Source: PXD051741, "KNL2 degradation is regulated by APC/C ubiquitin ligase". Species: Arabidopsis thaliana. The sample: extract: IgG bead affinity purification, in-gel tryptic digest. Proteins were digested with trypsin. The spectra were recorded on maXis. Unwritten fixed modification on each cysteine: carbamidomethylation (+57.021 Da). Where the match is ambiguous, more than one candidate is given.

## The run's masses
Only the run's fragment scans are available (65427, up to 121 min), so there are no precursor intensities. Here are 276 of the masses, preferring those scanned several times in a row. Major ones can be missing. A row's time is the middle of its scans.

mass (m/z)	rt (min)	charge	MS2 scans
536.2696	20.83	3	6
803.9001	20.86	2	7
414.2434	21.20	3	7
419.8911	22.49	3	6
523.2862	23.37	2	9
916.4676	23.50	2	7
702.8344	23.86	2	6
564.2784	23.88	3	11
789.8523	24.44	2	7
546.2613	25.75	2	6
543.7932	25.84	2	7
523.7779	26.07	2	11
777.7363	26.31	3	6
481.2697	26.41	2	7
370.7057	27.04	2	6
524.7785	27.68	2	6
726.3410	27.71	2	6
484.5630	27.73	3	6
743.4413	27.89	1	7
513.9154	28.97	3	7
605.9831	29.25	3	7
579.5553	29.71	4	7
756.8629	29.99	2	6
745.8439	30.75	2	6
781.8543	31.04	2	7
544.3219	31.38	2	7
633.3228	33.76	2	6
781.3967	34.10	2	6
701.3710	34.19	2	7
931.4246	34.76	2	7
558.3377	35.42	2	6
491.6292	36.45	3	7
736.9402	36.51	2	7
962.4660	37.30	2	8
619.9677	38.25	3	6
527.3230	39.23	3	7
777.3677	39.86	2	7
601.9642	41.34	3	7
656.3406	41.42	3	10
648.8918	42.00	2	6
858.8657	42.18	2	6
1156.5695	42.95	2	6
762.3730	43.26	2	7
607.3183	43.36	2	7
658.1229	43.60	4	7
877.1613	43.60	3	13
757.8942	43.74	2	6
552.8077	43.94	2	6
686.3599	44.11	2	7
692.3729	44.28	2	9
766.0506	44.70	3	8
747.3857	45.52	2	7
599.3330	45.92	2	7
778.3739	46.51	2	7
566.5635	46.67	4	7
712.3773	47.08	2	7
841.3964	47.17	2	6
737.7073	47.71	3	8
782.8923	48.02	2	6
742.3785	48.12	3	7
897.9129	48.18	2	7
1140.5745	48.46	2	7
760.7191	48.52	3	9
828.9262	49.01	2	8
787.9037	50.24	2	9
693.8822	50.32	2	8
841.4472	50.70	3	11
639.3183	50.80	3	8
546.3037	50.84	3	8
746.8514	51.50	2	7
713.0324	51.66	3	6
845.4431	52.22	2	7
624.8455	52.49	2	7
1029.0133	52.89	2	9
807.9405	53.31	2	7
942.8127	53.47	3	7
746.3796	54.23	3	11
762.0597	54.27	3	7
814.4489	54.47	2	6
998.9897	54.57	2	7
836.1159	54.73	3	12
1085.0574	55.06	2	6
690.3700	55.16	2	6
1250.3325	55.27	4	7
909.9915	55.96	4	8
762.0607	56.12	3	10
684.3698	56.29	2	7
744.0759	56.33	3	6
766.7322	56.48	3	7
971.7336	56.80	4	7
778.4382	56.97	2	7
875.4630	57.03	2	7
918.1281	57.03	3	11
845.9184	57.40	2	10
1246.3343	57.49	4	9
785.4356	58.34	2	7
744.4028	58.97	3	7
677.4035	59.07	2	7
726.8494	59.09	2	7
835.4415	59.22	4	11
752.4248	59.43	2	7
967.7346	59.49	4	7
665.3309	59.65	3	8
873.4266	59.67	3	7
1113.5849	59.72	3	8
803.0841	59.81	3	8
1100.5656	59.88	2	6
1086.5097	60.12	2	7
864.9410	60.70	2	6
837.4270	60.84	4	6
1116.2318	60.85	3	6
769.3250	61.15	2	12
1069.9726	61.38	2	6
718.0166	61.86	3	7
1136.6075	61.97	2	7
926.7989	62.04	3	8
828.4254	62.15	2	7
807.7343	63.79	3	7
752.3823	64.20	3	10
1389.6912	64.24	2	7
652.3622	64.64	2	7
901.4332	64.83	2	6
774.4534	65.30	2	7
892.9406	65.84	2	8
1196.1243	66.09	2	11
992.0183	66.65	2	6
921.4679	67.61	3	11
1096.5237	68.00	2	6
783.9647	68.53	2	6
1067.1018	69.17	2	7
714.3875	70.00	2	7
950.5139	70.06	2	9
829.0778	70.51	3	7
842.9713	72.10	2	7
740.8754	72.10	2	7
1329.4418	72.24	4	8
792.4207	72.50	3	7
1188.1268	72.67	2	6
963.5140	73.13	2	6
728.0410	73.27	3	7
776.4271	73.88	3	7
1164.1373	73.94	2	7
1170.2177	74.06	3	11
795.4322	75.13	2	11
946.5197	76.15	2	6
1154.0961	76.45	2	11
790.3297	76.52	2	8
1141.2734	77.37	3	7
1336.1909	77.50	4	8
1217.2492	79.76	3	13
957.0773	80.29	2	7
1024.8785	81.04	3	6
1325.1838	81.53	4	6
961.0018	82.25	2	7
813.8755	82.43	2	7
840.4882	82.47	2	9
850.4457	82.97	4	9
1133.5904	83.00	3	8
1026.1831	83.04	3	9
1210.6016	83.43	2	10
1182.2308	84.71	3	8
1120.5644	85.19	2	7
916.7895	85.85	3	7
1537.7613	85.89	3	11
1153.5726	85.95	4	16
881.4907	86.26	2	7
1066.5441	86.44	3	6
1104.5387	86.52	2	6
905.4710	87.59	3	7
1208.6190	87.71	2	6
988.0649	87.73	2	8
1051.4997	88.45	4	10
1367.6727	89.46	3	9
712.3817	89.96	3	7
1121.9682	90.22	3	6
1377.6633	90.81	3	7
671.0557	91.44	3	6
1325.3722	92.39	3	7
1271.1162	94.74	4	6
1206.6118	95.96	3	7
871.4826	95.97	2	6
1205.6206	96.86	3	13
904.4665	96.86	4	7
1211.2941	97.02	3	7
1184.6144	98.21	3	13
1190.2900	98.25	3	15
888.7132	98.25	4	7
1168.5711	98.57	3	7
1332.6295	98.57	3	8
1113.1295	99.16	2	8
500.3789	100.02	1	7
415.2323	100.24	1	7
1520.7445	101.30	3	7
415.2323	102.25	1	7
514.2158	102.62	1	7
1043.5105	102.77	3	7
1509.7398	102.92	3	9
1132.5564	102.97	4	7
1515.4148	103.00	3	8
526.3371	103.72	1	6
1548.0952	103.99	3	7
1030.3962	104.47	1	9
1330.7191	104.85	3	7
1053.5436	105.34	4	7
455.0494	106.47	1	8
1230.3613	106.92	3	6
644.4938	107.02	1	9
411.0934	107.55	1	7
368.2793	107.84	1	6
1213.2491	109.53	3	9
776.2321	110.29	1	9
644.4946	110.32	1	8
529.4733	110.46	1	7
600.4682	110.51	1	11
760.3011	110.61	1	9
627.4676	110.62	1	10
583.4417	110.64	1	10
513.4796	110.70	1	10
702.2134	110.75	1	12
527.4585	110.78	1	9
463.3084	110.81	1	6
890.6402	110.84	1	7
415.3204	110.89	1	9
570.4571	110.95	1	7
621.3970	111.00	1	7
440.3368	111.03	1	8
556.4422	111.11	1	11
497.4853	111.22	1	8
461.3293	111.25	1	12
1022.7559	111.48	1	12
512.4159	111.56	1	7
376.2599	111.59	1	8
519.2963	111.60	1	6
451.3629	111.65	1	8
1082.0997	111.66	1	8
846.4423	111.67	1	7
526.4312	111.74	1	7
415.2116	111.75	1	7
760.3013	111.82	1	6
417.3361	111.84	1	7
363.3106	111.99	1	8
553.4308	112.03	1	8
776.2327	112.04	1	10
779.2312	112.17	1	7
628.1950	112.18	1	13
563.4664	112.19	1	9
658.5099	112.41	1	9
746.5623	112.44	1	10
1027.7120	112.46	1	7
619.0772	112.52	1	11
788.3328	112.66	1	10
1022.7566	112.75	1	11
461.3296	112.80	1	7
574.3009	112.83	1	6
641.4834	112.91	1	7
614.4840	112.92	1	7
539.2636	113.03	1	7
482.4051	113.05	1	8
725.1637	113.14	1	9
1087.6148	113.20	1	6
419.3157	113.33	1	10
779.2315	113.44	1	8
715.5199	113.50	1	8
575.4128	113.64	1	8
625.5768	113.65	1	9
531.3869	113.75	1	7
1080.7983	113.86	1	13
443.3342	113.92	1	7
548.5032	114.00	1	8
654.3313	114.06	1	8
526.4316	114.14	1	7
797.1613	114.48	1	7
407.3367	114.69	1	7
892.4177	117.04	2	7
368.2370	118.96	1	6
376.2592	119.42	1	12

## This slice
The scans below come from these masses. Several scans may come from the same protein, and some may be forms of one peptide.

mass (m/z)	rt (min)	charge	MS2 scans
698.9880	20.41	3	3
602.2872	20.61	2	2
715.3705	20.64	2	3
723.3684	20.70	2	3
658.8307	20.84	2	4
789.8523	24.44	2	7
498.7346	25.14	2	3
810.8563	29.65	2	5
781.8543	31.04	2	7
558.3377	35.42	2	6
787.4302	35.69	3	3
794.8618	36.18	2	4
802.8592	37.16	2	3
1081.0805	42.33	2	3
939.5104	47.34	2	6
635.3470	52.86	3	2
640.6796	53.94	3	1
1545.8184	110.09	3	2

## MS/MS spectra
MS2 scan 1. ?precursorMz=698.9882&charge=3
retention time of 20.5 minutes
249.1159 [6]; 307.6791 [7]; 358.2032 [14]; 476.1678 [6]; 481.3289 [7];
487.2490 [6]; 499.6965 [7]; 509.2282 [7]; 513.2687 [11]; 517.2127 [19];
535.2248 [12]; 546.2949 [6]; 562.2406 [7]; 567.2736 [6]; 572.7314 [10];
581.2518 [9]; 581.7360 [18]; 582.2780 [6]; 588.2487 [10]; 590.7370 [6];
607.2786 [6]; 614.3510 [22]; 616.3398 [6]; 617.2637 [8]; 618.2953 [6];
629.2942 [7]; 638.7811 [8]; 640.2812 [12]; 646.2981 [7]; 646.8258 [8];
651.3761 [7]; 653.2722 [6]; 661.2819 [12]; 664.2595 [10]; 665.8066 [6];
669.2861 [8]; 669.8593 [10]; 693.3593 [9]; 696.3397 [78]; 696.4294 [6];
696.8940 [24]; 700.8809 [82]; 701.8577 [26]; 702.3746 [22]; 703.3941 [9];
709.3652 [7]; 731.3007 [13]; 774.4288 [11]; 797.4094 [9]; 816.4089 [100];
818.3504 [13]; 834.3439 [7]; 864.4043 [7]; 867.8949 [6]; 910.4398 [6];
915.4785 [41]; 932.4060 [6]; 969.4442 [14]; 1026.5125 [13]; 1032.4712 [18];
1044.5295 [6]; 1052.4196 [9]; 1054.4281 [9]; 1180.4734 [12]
Assigned peaks: {"y6": 614.35, "y6 2+": 307.68, "y8": 816.41, "y9": 915.48, "b6": 646.30, "b8": 818.35, "b10": 1052.42, "b11": 1180.47, "b11 2+": 590.74, "b12 2+": 640.28, "y10-NH3": 1026.51, "y10-H2O 2+": 513.27, "b11-H2O 2+": 581.74}
Top hit: ASTEKEGDSM(+15.99)QVDSPAAVEK, 90%

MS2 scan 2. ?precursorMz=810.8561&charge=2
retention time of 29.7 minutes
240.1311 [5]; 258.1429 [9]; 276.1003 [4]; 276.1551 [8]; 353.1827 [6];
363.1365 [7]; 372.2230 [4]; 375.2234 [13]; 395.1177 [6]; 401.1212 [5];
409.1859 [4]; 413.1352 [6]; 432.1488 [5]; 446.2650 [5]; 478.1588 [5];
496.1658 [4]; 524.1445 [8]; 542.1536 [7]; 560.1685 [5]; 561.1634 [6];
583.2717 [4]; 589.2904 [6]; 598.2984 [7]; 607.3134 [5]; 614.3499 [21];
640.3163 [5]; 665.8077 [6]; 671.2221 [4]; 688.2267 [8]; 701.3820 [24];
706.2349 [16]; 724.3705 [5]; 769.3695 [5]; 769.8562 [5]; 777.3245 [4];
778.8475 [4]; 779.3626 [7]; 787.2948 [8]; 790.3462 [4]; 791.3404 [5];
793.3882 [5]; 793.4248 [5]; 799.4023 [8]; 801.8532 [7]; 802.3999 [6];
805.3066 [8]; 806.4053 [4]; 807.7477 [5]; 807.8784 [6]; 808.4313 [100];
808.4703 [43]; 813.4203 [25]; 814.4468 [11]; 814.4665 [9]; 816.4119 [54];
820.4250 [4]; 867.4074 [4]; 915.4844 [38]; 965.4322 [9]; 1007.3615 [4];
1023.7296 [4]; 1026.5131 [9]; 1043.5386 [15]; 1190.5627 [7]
Against scan 1, this peptide measures about 474.25 Da lighter. Shared peaks include scan 1's y6, y8 and y9. Shifted by that mass: scan 1's b11 to 706.23 (b6 here).
Assigned peaks: {"y2": 276.16, "y3": 375.22, "y4": 446.27, "y6": 614.35, "y7": 701.38, "y8": 816.41, "y9": 915.48, "y10": 1043.54, "y11": 1190.56, "b6": 706.23, "b7": 805.31, "b9": 1007.36, "y2-H2O": 258.14, "y10-NH3": 1026.51, "b4-H2O": 413.14, "b5-H2O": 560.17, "b6-H2O": 688.23, "b7-H2O": 787.29, "prec-H2O 2+": 801.85, "internal-DSM(+15.99)Q": 478.16}
Top hit: (+42.01)-EGDSM(+15.99)QVDSPAAVEK, 60%

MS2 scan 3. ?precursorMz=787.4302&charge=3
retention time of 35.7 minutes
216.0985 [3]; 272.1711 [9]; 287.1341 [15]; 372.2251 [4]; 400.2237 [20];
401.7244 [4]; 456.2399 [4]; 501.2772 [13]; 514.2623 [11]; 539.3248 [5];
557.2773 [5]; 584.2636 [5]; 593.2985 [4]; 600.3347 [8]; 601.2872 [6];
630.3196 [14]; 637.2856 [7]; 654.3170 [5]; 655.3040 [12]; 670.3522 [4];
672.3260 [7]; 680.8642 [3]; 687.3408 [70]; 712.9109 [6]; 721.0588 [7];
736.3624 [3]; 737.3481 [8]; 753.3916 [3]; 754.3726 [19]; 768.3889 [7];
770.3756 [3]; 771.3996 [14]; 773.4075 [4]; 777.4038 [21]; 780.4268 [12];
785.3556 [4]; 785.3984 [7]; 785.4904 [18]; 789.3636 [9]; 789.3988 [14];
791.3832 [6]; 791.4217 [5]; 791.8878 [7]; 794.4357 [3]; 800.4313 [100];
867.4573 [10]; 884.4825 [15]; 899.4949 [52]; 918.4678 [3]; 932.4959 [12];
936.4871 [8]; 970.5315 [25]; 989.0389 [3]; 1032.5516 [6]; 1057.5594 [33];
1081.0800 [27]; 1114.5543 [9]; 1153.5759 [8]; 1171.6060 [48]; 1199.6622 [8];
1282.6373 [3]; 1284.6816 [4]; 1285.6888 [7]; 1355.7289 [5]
Assigned peaks: {"y12": 1199.66, "y12 2+": 600.33, "y14 2+": 712.91, "y15 2+": 794.44, "y17 2+": 932.50, "y18 2+": 989.04, "y19 2+": 1032.55, "y20 2+": 1081.08, "y20 3+": 721.06, "b8": 936.49, "b14 2+": 780.43, "b8-H2O": 918.47}
Top hit: AKPSLFEYPKPTTVPTANTAVK, 90%

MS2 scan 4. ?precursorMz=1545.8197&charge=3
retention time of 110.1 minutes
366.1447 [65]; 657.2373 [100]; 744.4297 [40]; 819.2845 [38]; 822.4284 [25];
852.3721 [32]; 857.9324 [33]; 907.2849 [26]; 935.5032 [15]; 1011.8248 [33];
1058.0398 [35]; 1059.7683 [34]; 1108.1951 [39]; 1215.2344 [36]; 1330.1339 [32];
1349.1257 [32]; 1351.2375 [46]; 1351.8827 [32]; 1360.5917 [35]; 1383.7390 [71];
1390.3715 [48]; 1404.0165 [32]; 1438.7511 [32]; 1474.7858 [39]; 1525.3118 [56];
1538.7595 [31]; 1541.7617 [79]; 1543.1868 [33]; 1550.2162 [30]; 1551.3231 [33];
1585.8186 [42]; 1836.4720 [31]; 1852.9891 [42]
Assigned peaks: {"y7": 822.43, "y13": 1438.75, "y14": 1585.82, "y24 2+": 1383.74}
Top hit: VTAVIGLAVFSQFWYWYPLIYFISLAFSPTAFIGLNYDLK at M+1, 60%

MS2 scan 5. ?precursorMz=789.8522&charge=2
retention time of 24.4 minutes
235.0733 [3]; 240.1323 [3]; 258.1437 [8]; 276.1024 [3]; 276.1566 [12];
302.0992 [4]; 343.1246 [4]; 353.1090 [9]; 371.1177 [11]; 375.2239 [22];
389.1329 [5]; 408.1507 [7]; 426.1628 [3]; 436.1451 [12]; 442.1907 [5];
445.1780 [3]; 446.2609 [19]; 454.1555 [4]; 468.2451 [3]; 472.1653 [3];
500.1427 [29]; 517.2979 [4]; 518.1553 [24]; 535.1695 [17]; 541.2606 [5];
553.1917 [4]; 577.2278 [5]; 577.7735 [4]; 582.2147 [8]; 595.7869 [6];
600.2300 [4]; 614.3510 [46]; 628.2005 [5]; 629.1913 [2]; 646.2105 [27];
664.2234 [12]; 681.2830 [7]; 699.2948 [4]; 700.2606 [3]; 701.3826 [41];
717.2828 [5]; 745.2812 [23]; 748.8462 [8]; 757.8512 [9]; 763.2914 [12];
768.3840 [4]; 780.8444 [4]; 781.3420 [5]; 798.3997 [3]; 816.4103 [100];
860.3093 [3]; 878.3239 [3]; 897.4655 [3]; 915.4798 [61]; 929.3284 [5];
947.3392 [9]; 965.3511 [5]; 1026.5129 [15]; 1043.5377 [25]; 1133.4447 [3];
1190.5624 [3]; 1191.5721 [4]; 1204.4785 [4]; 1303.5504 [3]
Relative to scan 1, this peptide measures about 516.25 Da lighter. Recurring here: scan 1's y6, y8 and y9. Moved by the same mass: that scan's b8 to 302.10 (b3 here), b11 to 664.22 (b6 here).
Assigned peaks: {"y2": 276.16, "y3": 375.22, "y4": 446.26, "y5": 517.30, "y6": 614.35, "y7": 701.38, "y8": 816.41, "y9": 915.48, "y10": 1043.54, "y11": 1190.56, "y11 2+": 595.79, "b3": 302.10, "b4": 389.13, "b6": 664.22, "b7": 763.29, "b8": 878.32, "b9": 965.35, "b11": 1133.44, "b12": 1204.48, "b13": 1303.55, "y2-H2O": 258.14, "y8-H2O": 798.40, "y9-H2O": 897.47, "y10-NH3": 1026.51, "b4-H2O": 371.12, "b5-CH4SO": 472.17, "b5-H2O": 518.16, "b6-CH4SO": 600.23, "b6-H2O": 646.21, "b7-CH4SO": 699.29, "b7-H2O": 745.28, "b8-H2O": 860.31, "b9-H2O": 947.34, "prec-CH4SO 2+": 757.85, "prec-H2O 2+": 780.84, "prec-NH3 2+": 781.34, "internal-SM(+15.99)": 235.07, "internal-PAA": 240.13, "internal-M(+15.99)Q": 276.10, "internal-PAAVE": 468.25, "y11 13C": 1191.57}
Top hit: EGDSM(+15.99)QVDSPAAVEK, 99%

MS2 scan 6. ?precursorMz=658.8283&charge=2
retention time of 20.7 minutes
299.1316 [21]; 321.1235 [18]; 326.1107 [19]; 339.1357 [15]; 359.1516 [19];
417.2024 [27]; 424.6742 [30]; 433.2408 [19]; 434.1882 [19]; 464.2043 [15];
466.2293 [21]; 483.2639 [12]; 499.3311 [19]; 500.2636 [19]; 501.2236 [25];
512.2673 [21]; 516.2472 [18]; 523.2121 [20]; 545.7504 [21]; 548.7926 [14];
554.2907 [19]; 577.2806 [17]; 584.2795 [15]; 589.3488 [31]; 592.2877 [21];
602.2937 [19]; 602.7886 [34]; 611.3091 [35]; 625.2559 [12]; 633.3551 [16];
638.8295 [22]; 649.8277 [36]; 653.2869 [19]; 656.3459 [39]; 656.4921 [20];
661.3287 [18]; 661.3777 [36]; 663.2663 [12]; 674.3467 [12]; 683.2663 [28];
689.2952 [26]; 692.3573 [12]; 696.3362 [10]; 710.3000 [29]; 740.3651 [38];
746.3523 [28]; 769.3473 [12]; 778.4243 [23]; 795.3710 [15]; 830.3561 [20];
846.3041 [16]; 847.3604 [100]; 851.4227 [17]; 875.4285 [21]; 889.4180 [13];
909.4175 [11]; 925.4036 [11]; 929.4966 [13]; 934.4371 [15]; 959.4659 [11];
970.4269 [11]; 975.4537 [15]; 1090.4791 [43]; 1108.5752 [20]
Assigned peaks: {"y4": 466.23, "y6": 710.30, "y7": 847.36, "y8": 975.45, "y9": 1090.48, "b7": 851.42, "b5-H2O": 589.35, "prec-H2O 2+": 649.83}
Top hit: ILDKHEDTMSK, 99%

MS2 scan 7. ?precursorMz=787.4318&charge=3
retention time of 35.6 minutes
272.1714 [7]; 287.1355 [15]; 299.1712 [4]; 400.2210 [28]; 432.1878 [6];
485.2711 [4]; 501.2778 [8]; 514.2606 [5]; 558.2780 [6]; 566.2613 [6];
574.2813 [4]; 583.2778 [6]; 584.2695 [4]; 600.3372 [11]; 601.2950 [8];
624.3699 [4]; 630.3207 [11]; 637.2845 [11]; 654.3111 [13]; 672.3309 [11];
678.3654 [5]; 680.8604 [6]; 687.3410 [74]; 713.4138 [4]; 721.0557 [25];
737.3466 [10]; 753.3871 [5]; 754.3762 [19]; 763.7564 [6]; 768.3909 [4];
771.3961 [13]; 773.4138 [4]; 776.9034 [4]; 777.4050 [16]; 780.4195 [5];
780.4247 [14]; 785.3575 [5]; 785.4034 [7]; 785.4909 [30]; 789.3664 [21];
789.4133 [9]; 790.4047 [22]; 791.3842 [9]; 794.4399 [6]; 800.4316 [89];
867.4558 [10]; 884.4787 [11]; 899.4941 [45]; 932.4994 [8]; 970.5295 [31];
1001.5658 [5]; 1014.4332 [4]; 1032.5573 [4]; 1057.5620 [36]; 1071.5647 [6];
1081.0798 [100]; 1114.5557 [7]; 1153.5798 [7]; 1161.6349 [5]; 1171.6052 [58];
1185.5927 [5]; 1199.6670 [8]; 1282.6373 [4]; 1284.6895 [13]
The same precursor as scan 3 and at about the same time. Shared peaks include scan 3's b14 2+, y12, y12 2+, y15 2+, y17 2+, y19 2+, y20 2+ and y20 3+.
Assigned peaks: {"y10": 1001.57, "y12": 1199.67, "y12 2+": 600.34, "y15 2+": 794.44, "y17 2+": 932.50, "y19 2+": 1032.56, "y20 2+": 1081.08, "y20 3+": 721.06, "y21 3+": 763.76, "b10": 1161.63, "b14 2+": 780.42}
Top hit: AKPSLFEYPKPTTVPTANTAVK, 80%

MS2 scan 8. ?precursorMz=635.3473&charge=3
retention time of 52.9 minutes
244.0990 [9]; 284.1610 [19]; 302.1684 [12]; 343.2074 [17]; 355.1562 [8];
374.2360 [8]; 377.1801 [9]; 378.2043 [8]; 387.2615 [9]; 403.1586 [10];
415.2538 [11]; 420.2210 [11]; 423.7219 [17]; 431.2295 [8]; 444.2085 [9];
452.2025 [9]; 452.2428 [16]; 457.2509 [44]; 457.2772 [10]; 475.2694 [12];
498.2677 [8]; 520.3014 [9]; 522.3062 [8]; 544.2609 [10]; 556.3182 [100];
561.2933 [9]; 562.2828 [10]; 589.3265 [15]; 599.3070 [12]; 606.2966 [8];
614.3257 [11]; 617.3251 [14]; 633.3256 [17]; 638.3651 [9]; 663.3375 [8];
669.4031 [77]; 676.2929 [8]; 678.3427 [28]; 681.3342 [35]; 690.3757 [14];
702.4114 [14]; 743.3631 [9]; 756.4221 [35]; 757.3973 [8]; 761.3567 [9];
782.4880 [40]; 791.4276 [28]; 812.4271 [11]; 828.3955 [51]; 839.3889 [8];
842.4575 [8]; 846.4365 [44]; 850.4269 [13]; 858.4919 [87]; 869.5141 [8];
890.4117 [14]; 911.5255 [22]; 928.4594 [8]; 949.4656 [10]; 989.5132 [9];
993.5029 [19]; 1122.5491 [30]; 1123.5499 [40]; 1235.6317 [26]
Assigned peaks: none made
Top hit: no peptide assigned

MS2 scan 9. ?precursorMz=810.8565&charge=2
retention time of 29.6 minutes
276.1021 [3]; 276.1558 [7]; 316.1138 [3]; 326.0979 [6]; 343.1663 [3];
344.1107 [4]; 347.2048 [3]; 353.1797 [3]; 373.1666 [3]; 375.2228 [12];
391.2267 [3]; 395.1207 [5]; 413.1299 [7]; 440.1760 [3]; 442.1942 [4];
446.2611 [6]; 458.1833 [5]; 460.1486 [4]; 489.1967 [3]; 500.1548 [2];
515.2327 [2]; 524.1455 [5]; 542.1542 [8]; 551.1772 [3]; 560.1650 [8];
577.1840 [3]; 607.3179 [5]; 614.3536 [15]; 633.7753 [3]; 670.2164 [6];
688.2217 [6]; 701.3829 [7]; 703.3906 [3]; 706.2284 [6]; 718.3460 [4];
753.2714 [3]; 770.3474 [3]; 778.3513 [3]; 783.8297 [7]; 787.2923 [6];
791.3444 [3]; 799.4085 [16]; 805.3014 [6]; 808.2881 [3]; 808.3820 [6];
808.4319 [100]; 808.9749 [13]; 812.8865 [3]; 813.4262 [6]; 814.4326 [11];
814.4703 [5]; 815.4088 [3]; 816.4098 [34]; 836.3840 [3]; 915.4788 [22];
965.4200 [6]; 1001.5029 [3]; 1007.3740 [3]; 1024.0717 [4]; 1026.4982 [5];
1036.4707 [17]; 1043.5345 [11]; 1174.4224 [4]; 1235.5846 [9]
Relative to scan 5, this peptide measures about 42.01 Da heavier. The peaks in common include scan 5's y2, y3, y4, y6, y7, y8, y9 and y10. Shifted by that mass: scan 5's b3 to 344.11, b6 to 706.23, b7 to 805.30, b9 to 1007.37.
Assigned peaks: {"y2": 276.16, "y3": 375.22, "y4": 446.26, "y6": 614.35, "y7": 701.38, "y8": 816.41, "y9": 915.48, "y10": 1043.53, "b3": 344.11, "b6": 706.23, "b7": 805.30, "b9": 1007.37, "y10-NH3": 1026.50, "b3-H2O": 326.10, "b4-H2O": 413.13, "b5-H2O": 560.17, "b6-H2O": 688.22, "b7-H2O": 787.29, "a3": 316.11}
Top hit: (+42.01)-EGDSM(+15.99)QVDSPAAVEK, 70%

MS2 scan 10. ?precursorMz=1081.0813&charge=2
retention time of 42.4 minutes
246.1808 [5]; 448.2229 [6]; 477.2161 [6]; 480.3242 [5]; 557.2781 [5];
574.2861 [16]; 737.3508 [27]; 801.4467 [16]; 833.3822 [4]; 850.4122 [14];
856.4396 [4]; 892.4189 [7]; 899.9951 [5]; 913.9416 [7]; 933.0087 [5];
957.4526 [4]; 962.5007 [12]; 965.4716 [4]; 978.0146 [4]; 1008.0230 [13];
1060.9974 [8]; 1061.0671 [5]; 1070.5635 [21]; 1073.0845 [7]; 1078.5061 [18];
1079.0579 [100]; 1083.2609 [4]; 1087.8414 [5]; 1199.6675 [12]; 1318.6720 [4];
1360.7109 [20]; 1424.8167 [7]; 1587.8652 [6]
Assigned peaks: {"y2": 246.18, "y8": 801.45, "y12": 1199.67, "y14": 1424.82, "y15": 1587.87, "b5": 574.29, "b6": 737.35, "b8": 962.50, "b12": 1360.71, "b19 2+": 1008.02}
Top hit: PSLFEYPKPTTVPTANTAVK, 90%

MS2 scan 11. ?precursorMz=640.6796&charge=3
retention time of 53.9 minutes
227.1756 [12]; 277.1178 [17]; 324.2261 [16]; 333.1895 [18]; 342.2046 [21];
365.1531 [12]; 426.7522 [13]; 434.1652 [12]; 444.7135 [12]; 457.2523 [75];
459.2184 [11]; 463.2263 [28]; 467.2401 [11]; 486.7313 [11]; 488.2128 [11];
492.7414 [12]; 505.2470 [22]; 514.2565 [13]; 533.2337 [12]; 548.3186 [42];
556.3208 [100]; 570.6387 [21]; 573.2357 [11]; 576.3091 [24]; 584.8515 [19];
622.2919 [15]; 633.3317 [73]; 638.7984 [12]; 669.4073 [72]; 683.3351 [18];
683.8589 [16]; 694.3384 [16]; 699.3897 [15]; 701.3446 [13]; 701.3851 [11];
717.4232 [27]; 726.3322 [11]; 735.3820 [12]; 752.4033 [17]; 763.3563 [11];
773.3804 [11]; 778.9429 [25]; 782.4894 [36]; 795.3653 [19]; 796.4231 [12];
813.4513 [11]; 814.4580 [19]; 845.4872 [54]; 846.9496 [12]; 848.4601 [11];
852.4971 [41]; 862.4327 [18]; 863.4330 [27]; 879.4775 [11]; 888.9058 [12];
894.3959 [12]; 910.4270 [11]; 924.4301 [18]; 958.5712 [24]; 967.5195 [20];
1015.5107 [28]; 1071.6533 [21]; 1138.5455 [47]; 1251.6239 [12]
Assigned peaks: none made
Top hit: not identified

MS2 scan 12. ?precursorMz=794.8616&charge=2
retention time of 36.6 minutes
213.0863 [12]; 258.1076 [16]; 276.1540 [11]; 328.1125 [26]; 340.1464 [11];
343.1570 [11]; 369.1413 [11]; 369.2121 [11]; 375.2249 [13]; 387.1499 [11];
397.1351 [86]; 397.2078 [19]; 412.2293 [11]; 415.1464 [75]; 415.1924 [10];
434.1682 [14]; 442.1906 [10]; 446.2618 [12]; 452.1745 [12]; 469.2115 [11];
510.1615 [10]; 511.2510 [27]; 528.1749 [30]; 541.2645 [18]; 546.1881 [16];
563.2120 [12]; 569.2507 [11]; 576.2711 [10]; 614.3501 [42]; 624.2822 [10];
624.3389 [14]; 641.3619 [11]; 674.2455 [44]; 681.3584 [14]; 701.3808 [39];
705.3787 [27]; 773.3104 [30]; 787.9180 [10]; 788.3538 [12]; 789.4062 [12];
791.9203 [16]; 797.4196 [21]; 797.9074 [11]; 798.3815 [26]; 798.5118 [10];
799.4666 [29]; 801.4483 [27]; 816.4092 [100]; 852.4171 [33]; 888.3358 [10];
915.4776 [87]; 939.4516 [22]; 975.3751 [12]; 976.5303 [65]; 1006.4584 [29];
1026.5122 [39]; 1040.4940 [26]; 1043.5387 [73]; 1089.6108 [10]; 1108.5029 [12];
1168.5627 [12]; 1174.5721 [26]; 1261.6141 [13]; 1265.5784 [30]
Against scan 5, this peptide measures about 10.02 Da heavier. Recurring here: scan 5's y2, y3, y4, y6, y7, y8, y9 and y10. Moved by the same mass: that scan's b6 to 674.25, b7 to 773.31, b8 to 888.34, b9 to 975.38.
Assigned peaks: {"y2": 276.15, "y3": 375.22, "y4": 446.26, "y6": 614.35, "y7": 701.38, "y8": 816.41, "y9": 915.48, "y10": 1043.54, "y11": 1174.57, "y12": 1261.61, "b2": 213.09, "b3": 328.11, "b4": 415.15, "b5": 546.19, "b6": 674.25, "b7": 773.31, "b8": 888.34, "b9": 975.38, "y10-NH3": 1026.51, "b4-H2O": 397.14, "b5-H2O": 528.17, "a4": 387.15}
Top hit: (+26.02)-EGDSMQVDSPAAVEK, 90%

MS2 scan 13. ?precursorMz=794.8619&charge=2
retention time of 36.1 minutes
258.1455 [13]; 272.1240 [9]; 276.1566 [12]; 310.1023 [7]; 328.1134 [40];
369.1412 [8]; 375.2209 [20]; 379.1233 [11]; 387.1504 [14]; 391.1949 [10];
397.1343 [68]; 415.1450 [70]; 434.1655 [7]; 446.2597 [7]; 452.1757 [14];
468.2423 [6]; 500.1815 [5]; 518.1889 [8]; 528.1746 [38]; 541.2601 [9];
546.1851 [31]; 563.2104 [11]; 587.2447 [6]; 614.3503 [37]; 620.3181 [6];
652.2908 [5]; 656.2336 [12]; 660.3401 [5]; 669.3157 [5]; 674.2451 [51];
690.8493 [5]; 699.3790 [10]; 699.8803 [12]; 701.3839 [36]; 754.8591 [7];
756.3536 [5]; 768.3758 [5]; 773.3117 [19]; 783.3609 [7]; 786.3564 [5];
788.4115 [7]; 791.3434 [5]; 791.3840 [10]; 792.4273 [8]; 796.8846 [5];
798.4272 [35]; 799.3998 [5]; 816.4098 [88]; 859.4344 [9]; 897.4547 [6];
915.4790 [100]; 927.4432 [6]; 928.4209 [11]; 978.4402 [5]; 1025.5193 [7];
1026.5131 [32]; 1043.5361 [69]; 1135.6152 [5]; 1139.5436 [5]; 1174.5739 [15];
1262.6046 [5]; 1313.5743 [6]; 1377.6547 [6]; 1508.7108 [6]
The same precursor as scan 12 and at about the same time. Recurring here: that scan's y3, y4, y6, y7, y8, y9, y10 and y11.
Assigned peaks: {"y2": 276.16, "y3": 375.22, "y4": 446.26, "y6": 614.35, "y7": 701.38, "y8": 816.41, "y9": 915.48, "y10": 1043.54, "y11": 1174.57, "b3": 328.11, "b4": 415.15, "b5": 546.19, "b6": 674.25, "b7": 773.31, "b13": 1313.57, "y2-H2O": 258.15, "y10-H2O": 1025.52, "y10-NH3": 1026.51, "b3-H2O": 310.10, "b4-H2O": 397.13, "b5-H2O": 528.17, "b6-H2O": 656.23, "a4": 387.15, "a5": 518.19, "prec-NH3 2+": 786.36, "internal-PAAVE": 468.24}
Top hit: (+26.02)-EGDSMQVDSPAAVEK, 90%

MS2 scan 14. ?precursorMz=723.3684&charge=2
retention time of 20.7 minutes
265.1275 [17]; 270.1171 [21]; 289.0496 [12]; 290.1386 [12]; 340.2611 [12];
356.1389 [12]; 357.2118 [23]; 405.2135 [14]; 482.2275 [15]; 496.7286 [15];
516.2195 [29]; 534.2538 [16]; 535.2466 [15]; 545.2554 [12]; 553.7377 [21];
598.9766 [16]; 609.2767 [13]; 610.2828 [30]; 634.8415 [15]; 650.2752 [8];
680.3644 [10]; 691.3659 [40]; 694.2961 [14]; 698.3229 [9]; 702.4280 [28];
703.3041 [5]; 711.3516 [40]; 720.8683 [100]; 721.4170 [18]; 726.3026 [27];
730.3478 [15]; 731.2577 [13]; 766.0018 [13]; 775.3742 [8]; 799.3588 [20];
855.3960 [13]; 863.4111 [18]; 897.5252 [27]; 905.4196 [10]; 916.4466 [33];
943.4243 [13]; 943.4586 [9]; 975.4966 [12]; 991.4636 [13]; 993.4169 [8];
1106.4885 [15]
Assigned peaks: {"y4": 482.23, "y6": 726.30, "y8": 991.46, "y9": 1106.49, "y9 2+": 553.74, "y10 2+": 610.28, "b3": 340.26, "y7-CH4SO": 799.36, "b6-H2O": 702.43}
Top hit: IILDKHEDTM(+15.99)SK, 90%

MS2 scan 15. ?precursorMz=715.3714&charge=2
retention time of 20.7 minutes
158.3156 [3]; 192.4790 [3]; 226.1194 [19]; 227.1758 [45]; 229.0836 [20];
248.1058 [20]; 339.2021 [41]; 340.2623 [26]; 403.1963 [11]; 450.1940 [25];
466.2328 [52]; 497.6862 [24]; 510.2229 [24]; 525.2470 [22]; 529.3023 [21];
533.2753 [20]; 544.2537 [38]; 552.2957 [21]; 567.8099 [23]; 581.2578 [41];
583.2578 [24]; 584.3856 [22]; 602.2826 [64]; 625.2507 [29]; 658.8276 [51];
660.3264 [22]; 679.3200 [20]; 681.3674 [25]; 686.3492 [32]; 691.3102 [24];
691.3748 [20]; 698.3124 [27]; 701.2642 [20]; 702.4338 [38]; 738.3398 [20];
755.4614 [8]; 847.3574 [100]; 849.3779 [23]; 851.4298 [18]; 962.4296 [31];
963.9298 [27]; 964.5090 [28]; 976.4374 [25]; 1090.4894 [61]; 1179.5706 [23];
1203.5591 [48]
Compared with scan 14, this peptide measures about 15.99 Da lighter. Recurring here: scan 14's b3. Shifted by that mass, divided by the ion's charge: scan 14's y4 to 466.23, y9 to 1090.49, y10 2+ to 602.28.
Assigned peaks: {"y4": 466.23, "y5": 581.26, "y7": 847.36, "y9": 1090.49, "y10": 1203.56, "y10 2+": 602.28, "y11 2+": 658.83, "b2": 227.18, "b3": 340.26, "b8": 964.51, "b9 2+": 533.28, "b6-H2O": 702.43, "b10-NH3": 1179.57}
Top hit: IILDKHEDTMSK, 99%

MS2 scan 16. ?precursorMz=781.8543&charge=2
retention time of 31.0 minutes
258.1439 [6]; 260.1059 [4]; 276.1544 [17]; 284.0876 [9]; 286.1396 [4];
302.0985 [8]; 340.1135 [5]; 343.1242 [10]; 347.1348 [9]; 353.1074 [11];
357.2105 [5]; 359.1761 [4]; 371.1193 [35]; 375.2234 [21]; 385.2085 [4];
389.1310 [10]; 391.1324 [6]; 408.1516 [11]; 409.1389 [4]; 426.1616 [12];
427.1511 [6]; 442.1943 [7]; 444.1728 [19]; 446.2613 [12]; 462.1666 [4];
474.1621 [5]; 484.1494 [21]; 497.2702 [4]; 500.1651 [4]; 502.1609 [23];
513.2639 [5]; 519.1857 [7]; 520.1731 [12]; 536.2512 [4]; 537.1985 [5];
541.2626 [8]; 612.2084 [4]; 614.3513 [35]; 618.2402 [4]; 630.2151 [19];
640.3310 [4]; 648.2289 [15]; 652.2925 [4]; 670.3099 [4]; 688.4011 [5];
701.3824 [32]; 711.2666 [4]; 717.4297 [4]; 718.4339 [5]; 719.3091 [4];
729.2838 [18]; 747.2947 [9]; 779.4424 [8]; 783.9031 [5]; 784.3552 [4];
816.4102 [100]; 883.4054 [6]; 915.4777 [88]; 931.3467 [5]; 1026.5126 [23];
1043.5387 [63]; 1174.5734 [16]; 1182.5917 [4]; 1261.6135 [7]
Against scan 5, the neutral mass is about 16.00 Da lighter. Recurring here: scan 5's y2, y3, y4, y6, y7, y8, y9 and y10. Moved by the same mass: that scan's b6 to 648.23, b7 to 747.29, y11 to 1174.57.
Assigned peaks: {"y2": 276.15, "y3": 375.22, "y4": 446.26, "y6": 614.35, "y7": 701.38, "y8": 816.41, "y9": 915.48, "y10": 1043.54, "y11": 1174.57, "y12": 1261.61, "b3": 302.10, "b4": 389.13, "b5": 520.17, "b6": 648.23, "b7": 747.29, "y2-H2O": 258.14, "y3-H2O": 357.21, "y10-NH3": 1026.51, "y10-H2O 2+": 513.26, "b3-H2O": 284.09, "b4-H2O": 371.12, "b5-H2O": 502.16, "b6-H2O": 630.22, "b7-H2O": 729.28, "b9-H2O": 931.35, "internal-MQ": 260.11, "internal-MQV": 359.18, "internal-DSMQ": 462.17}
Top hit: EGDSMQVDSPAAVEK, 99%

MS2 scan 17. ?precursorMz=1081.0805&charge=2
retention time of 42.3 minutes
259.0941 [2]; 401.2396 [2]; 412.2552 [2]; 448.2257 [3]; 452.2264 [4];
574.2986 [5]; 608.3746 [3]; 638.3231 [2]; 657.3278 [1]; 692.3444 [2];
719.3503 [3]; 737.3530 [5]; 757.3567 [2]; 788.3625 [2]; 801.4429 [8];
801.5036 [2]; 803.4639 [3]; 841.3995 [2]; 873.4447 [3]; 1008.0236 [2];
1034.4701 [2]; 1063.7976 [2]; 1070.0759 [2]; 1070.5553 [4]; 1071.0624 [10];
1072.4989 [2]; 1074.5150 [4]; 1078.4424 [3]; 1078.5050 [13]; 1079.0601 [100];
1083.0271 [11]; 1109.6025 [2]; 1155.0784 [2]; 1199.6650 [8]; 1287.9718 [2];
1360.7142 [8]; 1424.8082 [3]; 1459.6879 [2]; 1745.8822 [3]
The same precursor as scan 10 and at about the same time. Recurring here: that scan's b5, b6, b12, b19 2+, y8, y12 and y14.
Assigned peaks: {"y8": 801.44, "y12": 1199.67, "y14": 1424.81, "b5": 574.30, "b6": 737.35, "b12": 1360.71, "b19 2+": 1008.02, "y4-NH3": 401.24, "b6-H2O": 719.35}
Top hit: PSLFEYPKPTTVPTANTAVK, 85%

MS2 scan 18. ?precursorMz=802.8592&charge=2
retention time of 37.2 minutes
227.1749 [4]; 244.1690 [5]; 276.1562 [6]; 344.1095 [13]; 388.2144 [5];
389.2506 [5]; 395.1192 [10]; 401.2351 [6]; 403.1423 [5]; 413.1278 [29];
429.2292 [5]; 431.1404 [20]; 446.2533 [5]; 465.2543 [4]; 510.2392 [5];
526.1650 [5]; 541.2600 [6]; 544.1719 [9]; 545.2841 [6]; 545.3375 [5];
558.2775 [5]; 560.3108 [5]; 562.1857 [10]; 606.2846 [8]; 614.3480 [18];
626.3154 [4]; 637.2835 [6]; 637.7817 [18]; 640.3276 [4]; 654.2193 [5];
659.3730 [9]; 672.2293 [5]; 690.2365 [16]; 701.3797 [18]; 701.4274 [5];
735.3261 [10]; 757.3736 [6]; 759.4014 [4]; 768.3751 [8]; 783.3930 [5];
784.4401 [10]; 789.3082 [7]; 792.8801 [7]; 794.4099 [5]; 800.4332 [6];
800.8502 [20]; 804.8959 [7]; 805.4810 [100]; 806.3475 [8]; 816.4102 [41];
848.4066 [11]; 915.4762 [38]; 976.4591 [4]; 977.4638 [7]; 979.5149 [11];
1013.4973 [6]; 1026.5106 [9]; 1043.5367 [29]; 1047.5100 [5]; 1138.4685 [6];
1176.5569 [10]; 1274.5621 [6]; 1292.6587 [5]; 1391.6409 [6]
Relative to scan 16, the neutral mass is about 42.01 Da heavier. Recurring here: that scan's y2, y4, y6, y7, y8, y9 and y10. Shifted by that mass: that scan's b3 to 344.11, b4 to 431.14, b5 to 562.19, b6 to 690.24, b7 to 789.31.
Assigned peaks: {"y2": 276.16, "y4": 446.25, "y6": 614.35, "y7": 701.38, "y8": 816.41, "y9": 915.48, "y10": 1043.54, "b3": 344.11, "b4": 431.14, "b5": 562.19, "b6": 690.24, "b7": 789.31, "y4-NH3": 429.23, "y10-NH3": 1026.51, "b4-H2O": 413.13, "b5-H2O": 544.17, "b6-H2O": 672.23, "a4": 403.14}
Top hit: (+42.01)-EGDSMQVDSPAAVEK, 85%

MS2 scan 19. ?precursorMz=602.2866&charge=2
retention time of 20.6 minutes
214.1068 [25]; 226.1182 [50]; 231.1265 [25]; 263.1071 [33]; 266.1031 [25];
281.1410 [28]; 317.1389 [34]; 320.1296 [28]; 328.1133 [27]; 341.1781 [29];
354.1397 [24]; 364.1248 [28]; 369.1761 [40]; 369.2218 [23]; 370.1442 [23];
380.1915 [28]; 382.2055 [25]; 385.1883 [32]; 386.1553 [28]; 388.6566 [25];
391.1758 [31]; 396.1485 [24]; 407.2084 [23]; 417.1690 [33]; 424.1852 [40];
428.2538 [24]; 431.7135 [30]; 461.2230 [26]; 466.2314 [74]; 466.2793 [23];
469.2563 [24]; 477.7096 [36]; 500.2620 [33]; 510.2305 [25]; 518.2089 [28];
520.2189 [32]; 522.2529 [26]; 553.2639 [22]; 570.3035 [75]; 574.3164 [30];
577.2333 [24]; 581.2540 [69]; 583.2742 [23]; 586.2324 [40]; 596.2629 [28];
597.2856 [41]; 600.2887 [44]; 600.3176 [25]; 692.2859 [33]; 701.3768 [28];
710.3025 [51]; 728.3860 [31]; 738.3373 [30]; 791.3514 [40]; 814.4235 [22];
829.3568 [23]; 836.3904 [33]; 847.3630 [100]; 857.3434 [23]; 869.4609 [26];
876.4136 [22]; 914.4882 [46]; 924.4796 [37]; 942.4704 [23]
Relative to scan 6, this peptide measures about 113.08 Da lighter. Recurring here: that scan's y4, y6 and y7. Shifted by that mass: that scan's b7 to 738.34 (b6 here).
Assigned peaks: {"y4": 466.23, "y5": 581.25, "y6": 710.30, "y7": 847.36, "y7 2+": 424.19, "b6": 738.34, "y6-H2O": 692.29, "y7-H2O": 829.36}
Top hit: LDKHEDTMSK, 70%

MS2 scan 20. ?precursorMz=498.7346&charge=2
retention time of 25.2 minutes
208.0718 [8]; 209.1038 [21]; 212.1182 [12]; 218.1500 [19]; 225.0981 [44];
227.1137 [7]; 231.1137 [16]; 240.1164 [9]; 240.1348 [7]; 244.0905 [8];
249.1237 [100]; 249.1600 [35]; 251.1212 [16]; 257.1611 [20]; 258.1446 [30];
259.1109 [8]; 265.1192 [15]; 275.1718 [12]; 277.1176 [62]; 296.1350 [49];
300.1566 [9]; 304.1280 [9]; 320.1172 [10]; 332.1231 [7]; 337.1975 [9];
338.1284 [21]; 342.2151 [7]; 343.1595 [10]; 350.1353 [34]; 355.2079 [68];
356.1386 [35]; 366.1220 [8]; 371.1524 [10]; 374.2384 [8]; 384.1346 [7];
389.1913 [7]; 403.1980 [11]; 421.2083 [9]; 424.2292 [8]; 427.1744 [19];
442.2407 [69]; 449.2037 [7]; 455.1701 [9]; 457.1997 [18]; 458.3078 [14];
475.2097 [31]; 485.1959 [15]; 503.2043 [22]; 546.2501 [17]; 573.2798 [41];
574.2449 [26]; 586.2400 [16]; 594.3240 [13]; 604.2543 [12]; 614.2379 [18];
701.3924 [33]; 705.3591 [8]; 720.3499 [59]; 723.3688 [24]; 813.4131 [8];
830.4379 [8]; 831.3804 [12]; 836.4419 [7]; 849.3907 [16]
Assigned peaks: {"y2": 218.15, "y3": 355.21, "y4": 442.24, "y5": 573.28, "y6": 720.35, "y7": 849.39, "b2": 277.12, "y3-H2O": 337.20, "y4-H2O": 424.23, "y7-H2O": 831.38, "a2": 249.12, "internal-SHA": 296.14, "internal-MSH-H2O": 338.13, "internal-MSH": 356.14, "internal-MSHA": 427.17, "internal-FMSH": 503.20}
Top hit: FEFMSHAK, 99%

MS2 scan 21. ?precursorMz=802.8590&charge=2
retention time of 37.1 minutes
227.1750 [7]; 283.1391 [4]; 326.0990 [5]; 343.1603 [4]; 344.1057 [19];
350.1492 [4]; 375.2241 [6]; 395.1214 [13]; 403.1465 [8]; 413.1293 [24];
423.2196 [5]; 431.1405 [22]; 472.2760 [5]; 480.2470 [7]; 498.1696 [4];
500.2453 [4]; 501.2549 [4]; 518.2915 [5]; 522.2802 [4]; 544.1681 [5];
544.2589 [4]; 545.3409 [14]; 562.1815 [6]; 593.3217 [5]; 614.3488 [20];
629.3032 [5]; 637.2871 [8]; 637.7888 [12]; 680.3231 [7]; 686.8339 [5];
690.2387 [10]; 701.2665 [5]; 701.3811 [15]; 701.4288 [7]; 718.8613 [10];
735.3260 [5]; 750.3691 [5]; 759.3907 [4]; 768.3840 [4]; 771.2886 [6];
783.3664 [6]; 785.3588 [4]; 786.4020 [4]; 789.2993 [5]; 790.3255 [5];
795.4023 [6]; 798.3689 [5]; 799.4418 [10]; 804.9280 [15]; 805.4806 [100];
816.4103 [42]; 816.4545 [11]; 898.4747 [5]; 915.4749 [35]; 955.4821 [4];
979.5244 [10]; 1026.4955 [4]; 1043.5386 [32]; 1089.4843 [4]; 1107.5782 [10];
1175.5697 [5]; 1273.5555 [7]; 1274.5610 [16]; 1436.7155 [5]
Same precursor as scan 18 and at about the same time. The peaks in common include scan 18's b5, b6, b7, y6, y7, y8, y9 and y10.
Assigned peaks: {"y3": 375.22, "y6": 614.35, "y7": 701.38, "y8": 816.41, "y9": 915.47, "y10": 1043.54, "b3": 344.11, "b4": 431.14, "b5": 562.18, "b6": 690.24, "b7": 789.30, "y10-NH3": 1026.50, "b3-H2O": 326.10, "b4-H2O": 413.13, "b5-H2O": 544.17, "b7-H2O": 771.29, "a4": 403.15, "internal-QVD": 343.16}
Top hit: (+42.01)-EGDSMQVDSPAAVEK, 85%

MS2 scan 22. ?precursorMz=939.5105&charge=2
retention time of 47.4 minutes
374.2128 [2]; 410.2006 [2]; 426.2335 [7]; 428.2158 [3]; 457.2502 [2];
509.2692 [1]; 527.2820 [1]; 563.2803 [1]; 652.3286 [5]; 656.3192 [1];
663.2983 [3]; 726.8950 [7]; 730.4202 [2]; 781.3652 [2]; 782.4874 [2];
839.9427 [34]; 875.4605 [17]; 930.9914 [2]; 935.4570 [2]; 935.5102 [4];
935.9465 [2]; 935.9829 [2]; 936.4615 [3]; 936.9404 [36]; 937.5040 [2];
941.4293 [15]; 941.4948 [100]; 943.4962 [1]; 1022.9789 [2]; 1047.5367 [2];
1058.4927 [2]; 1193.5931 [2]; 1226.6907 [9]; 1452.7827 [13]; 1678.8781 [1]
Assigned peaks: {"y4": 457.25, "y7": 782.49, "y11": 1226.69, "y13": 1452.78, "y13 2+": 726.90, "y15": 1678.88, "y15 2+": 839.94, "y16 2+": 875.46, "b4": 426.23, "b6": 652.33, "prec-NH3 2+": 930.99}
Top hit: KAPEPEPAFEILVNPAR, 90%

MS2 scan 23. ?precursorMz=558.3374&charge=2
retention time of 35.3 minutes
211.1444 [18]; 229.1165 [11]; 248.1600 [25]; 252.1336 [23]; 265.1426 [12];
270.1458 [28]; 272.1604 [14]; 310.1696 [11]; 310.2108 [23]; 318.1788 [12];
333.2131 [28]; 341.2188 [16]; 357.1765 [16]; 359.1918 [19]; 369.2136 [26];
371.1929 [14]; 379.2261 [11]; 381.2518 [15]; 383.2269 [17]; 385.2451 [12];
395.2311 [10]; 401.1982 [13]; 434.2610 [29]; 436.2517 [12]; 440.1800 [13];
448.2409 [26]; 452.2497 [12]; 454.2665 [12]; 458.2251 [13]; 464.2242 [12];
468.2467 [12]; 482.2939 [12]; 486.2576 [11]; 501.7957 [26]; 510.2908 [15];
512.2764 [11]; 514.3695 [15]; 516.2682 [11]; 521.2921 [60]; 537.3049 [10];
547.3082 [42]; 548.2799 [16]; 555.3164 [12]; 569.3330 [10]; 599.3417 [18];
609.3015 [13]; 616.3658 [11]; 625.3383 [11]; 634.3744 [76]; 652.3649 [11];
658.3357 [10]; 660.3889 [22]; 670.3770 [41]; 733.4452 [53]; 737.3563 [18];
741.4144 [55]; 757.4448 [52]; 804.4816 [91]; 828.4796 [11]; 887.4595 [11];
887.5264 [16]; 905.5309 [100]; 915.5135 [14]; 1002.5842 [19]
Assigned peaks: {"y3": 333.21, "y4": 434.26, "y5": 521.29, "y6": 634.37, "y7": 733.45, "y8": 804.48, "y9": 905.53, "y10": 1002.58, "y10 2+": 501.80, "b2": 211.14, "b4": 383.23, "b5": 482.29, "y6-H2O": 616.37, "y9-H2O": 887.53, "internal-PTA-H2O": 252.13, "internal-PTA": 270.15, "internal-TAV": 272.16, "internal-PTAV": 369.21, "internal-TAVL": 385.25, "internal-PTAVLS": 569.33}
Top hit: LPTAVLSTSVK, 99%

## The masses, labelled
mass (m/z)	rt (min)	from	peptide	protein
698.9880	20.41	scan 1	ASTEKEGDSM(+15.99)QVDSPAAVEK	RPN2A
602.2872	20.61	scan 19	LDKHEDTMSK (uncertain)	RPN2A (or a close relative), if the peptide is right
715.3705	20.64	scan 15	IILDKHEDTMSK	RPN2A (or a close relative)
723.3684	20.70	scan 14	IILDKHEDTM(+15.99)SK	RPN2A (or a close relative)
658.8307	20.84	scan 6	ILDKHEDTMSK	RPN2A (or a close relative)
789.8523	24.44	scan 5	EGDSM(+15.99)QVDSPAAVEK	RPN2A
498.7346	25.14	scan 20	FEFMSHAK	RPN2A (or a close relative)
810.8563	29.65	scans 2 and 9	(+42.01)-EGDSM(+15.99)QVDSPAAVEK (uncertain)	RPN2A, if the peptide is right
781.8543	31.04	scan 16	EGDSMQVDSPAAVEK	RPN2A
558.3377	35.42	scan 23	LPTAVLSTSVK	RPN2A
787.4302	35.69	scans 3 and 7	AKPSLFEYPKPTTVPTANTAVK	RPN2A
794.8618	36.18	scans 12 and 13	(+26.02)-EGDSMQVDSPAAVEK	RPN2A
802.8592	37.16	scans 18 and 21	(+42.01)-EGDSMQVDSPAAVEK	RPN2A
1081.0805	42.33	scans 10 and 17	PSLFEYPKPTTVPTANTAVK	RPN2A
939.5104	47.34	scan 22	KAPEPEPAFEILVNPAR	RPN2A
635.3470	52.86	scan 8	unlabelled	-
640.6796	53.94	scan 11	unlabelled	-
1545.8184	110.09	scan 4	VTAVIGLAVFSQFWYWYPLIYFISLAFSPTAFIGLNYDLK at M+1 (uncertain)	RPN2A, if the peptide is right

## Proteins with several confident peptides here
- Scans 1, 3, 5, 6, 10, 12, 13, 14, 15, 16, 17, 18, 20, 21, 22 and 23: 9 peptides of 26S proteasome non-ATPase regulatory subunit 1 homolog A (RPN2A, O48844). These scans cover residues 726-737, 810-848 and 883-919 of its 1004 residues. 3 of the peptides could also come from a close relative. Scans 2, 4, 7, 9 and 19 may belong here too.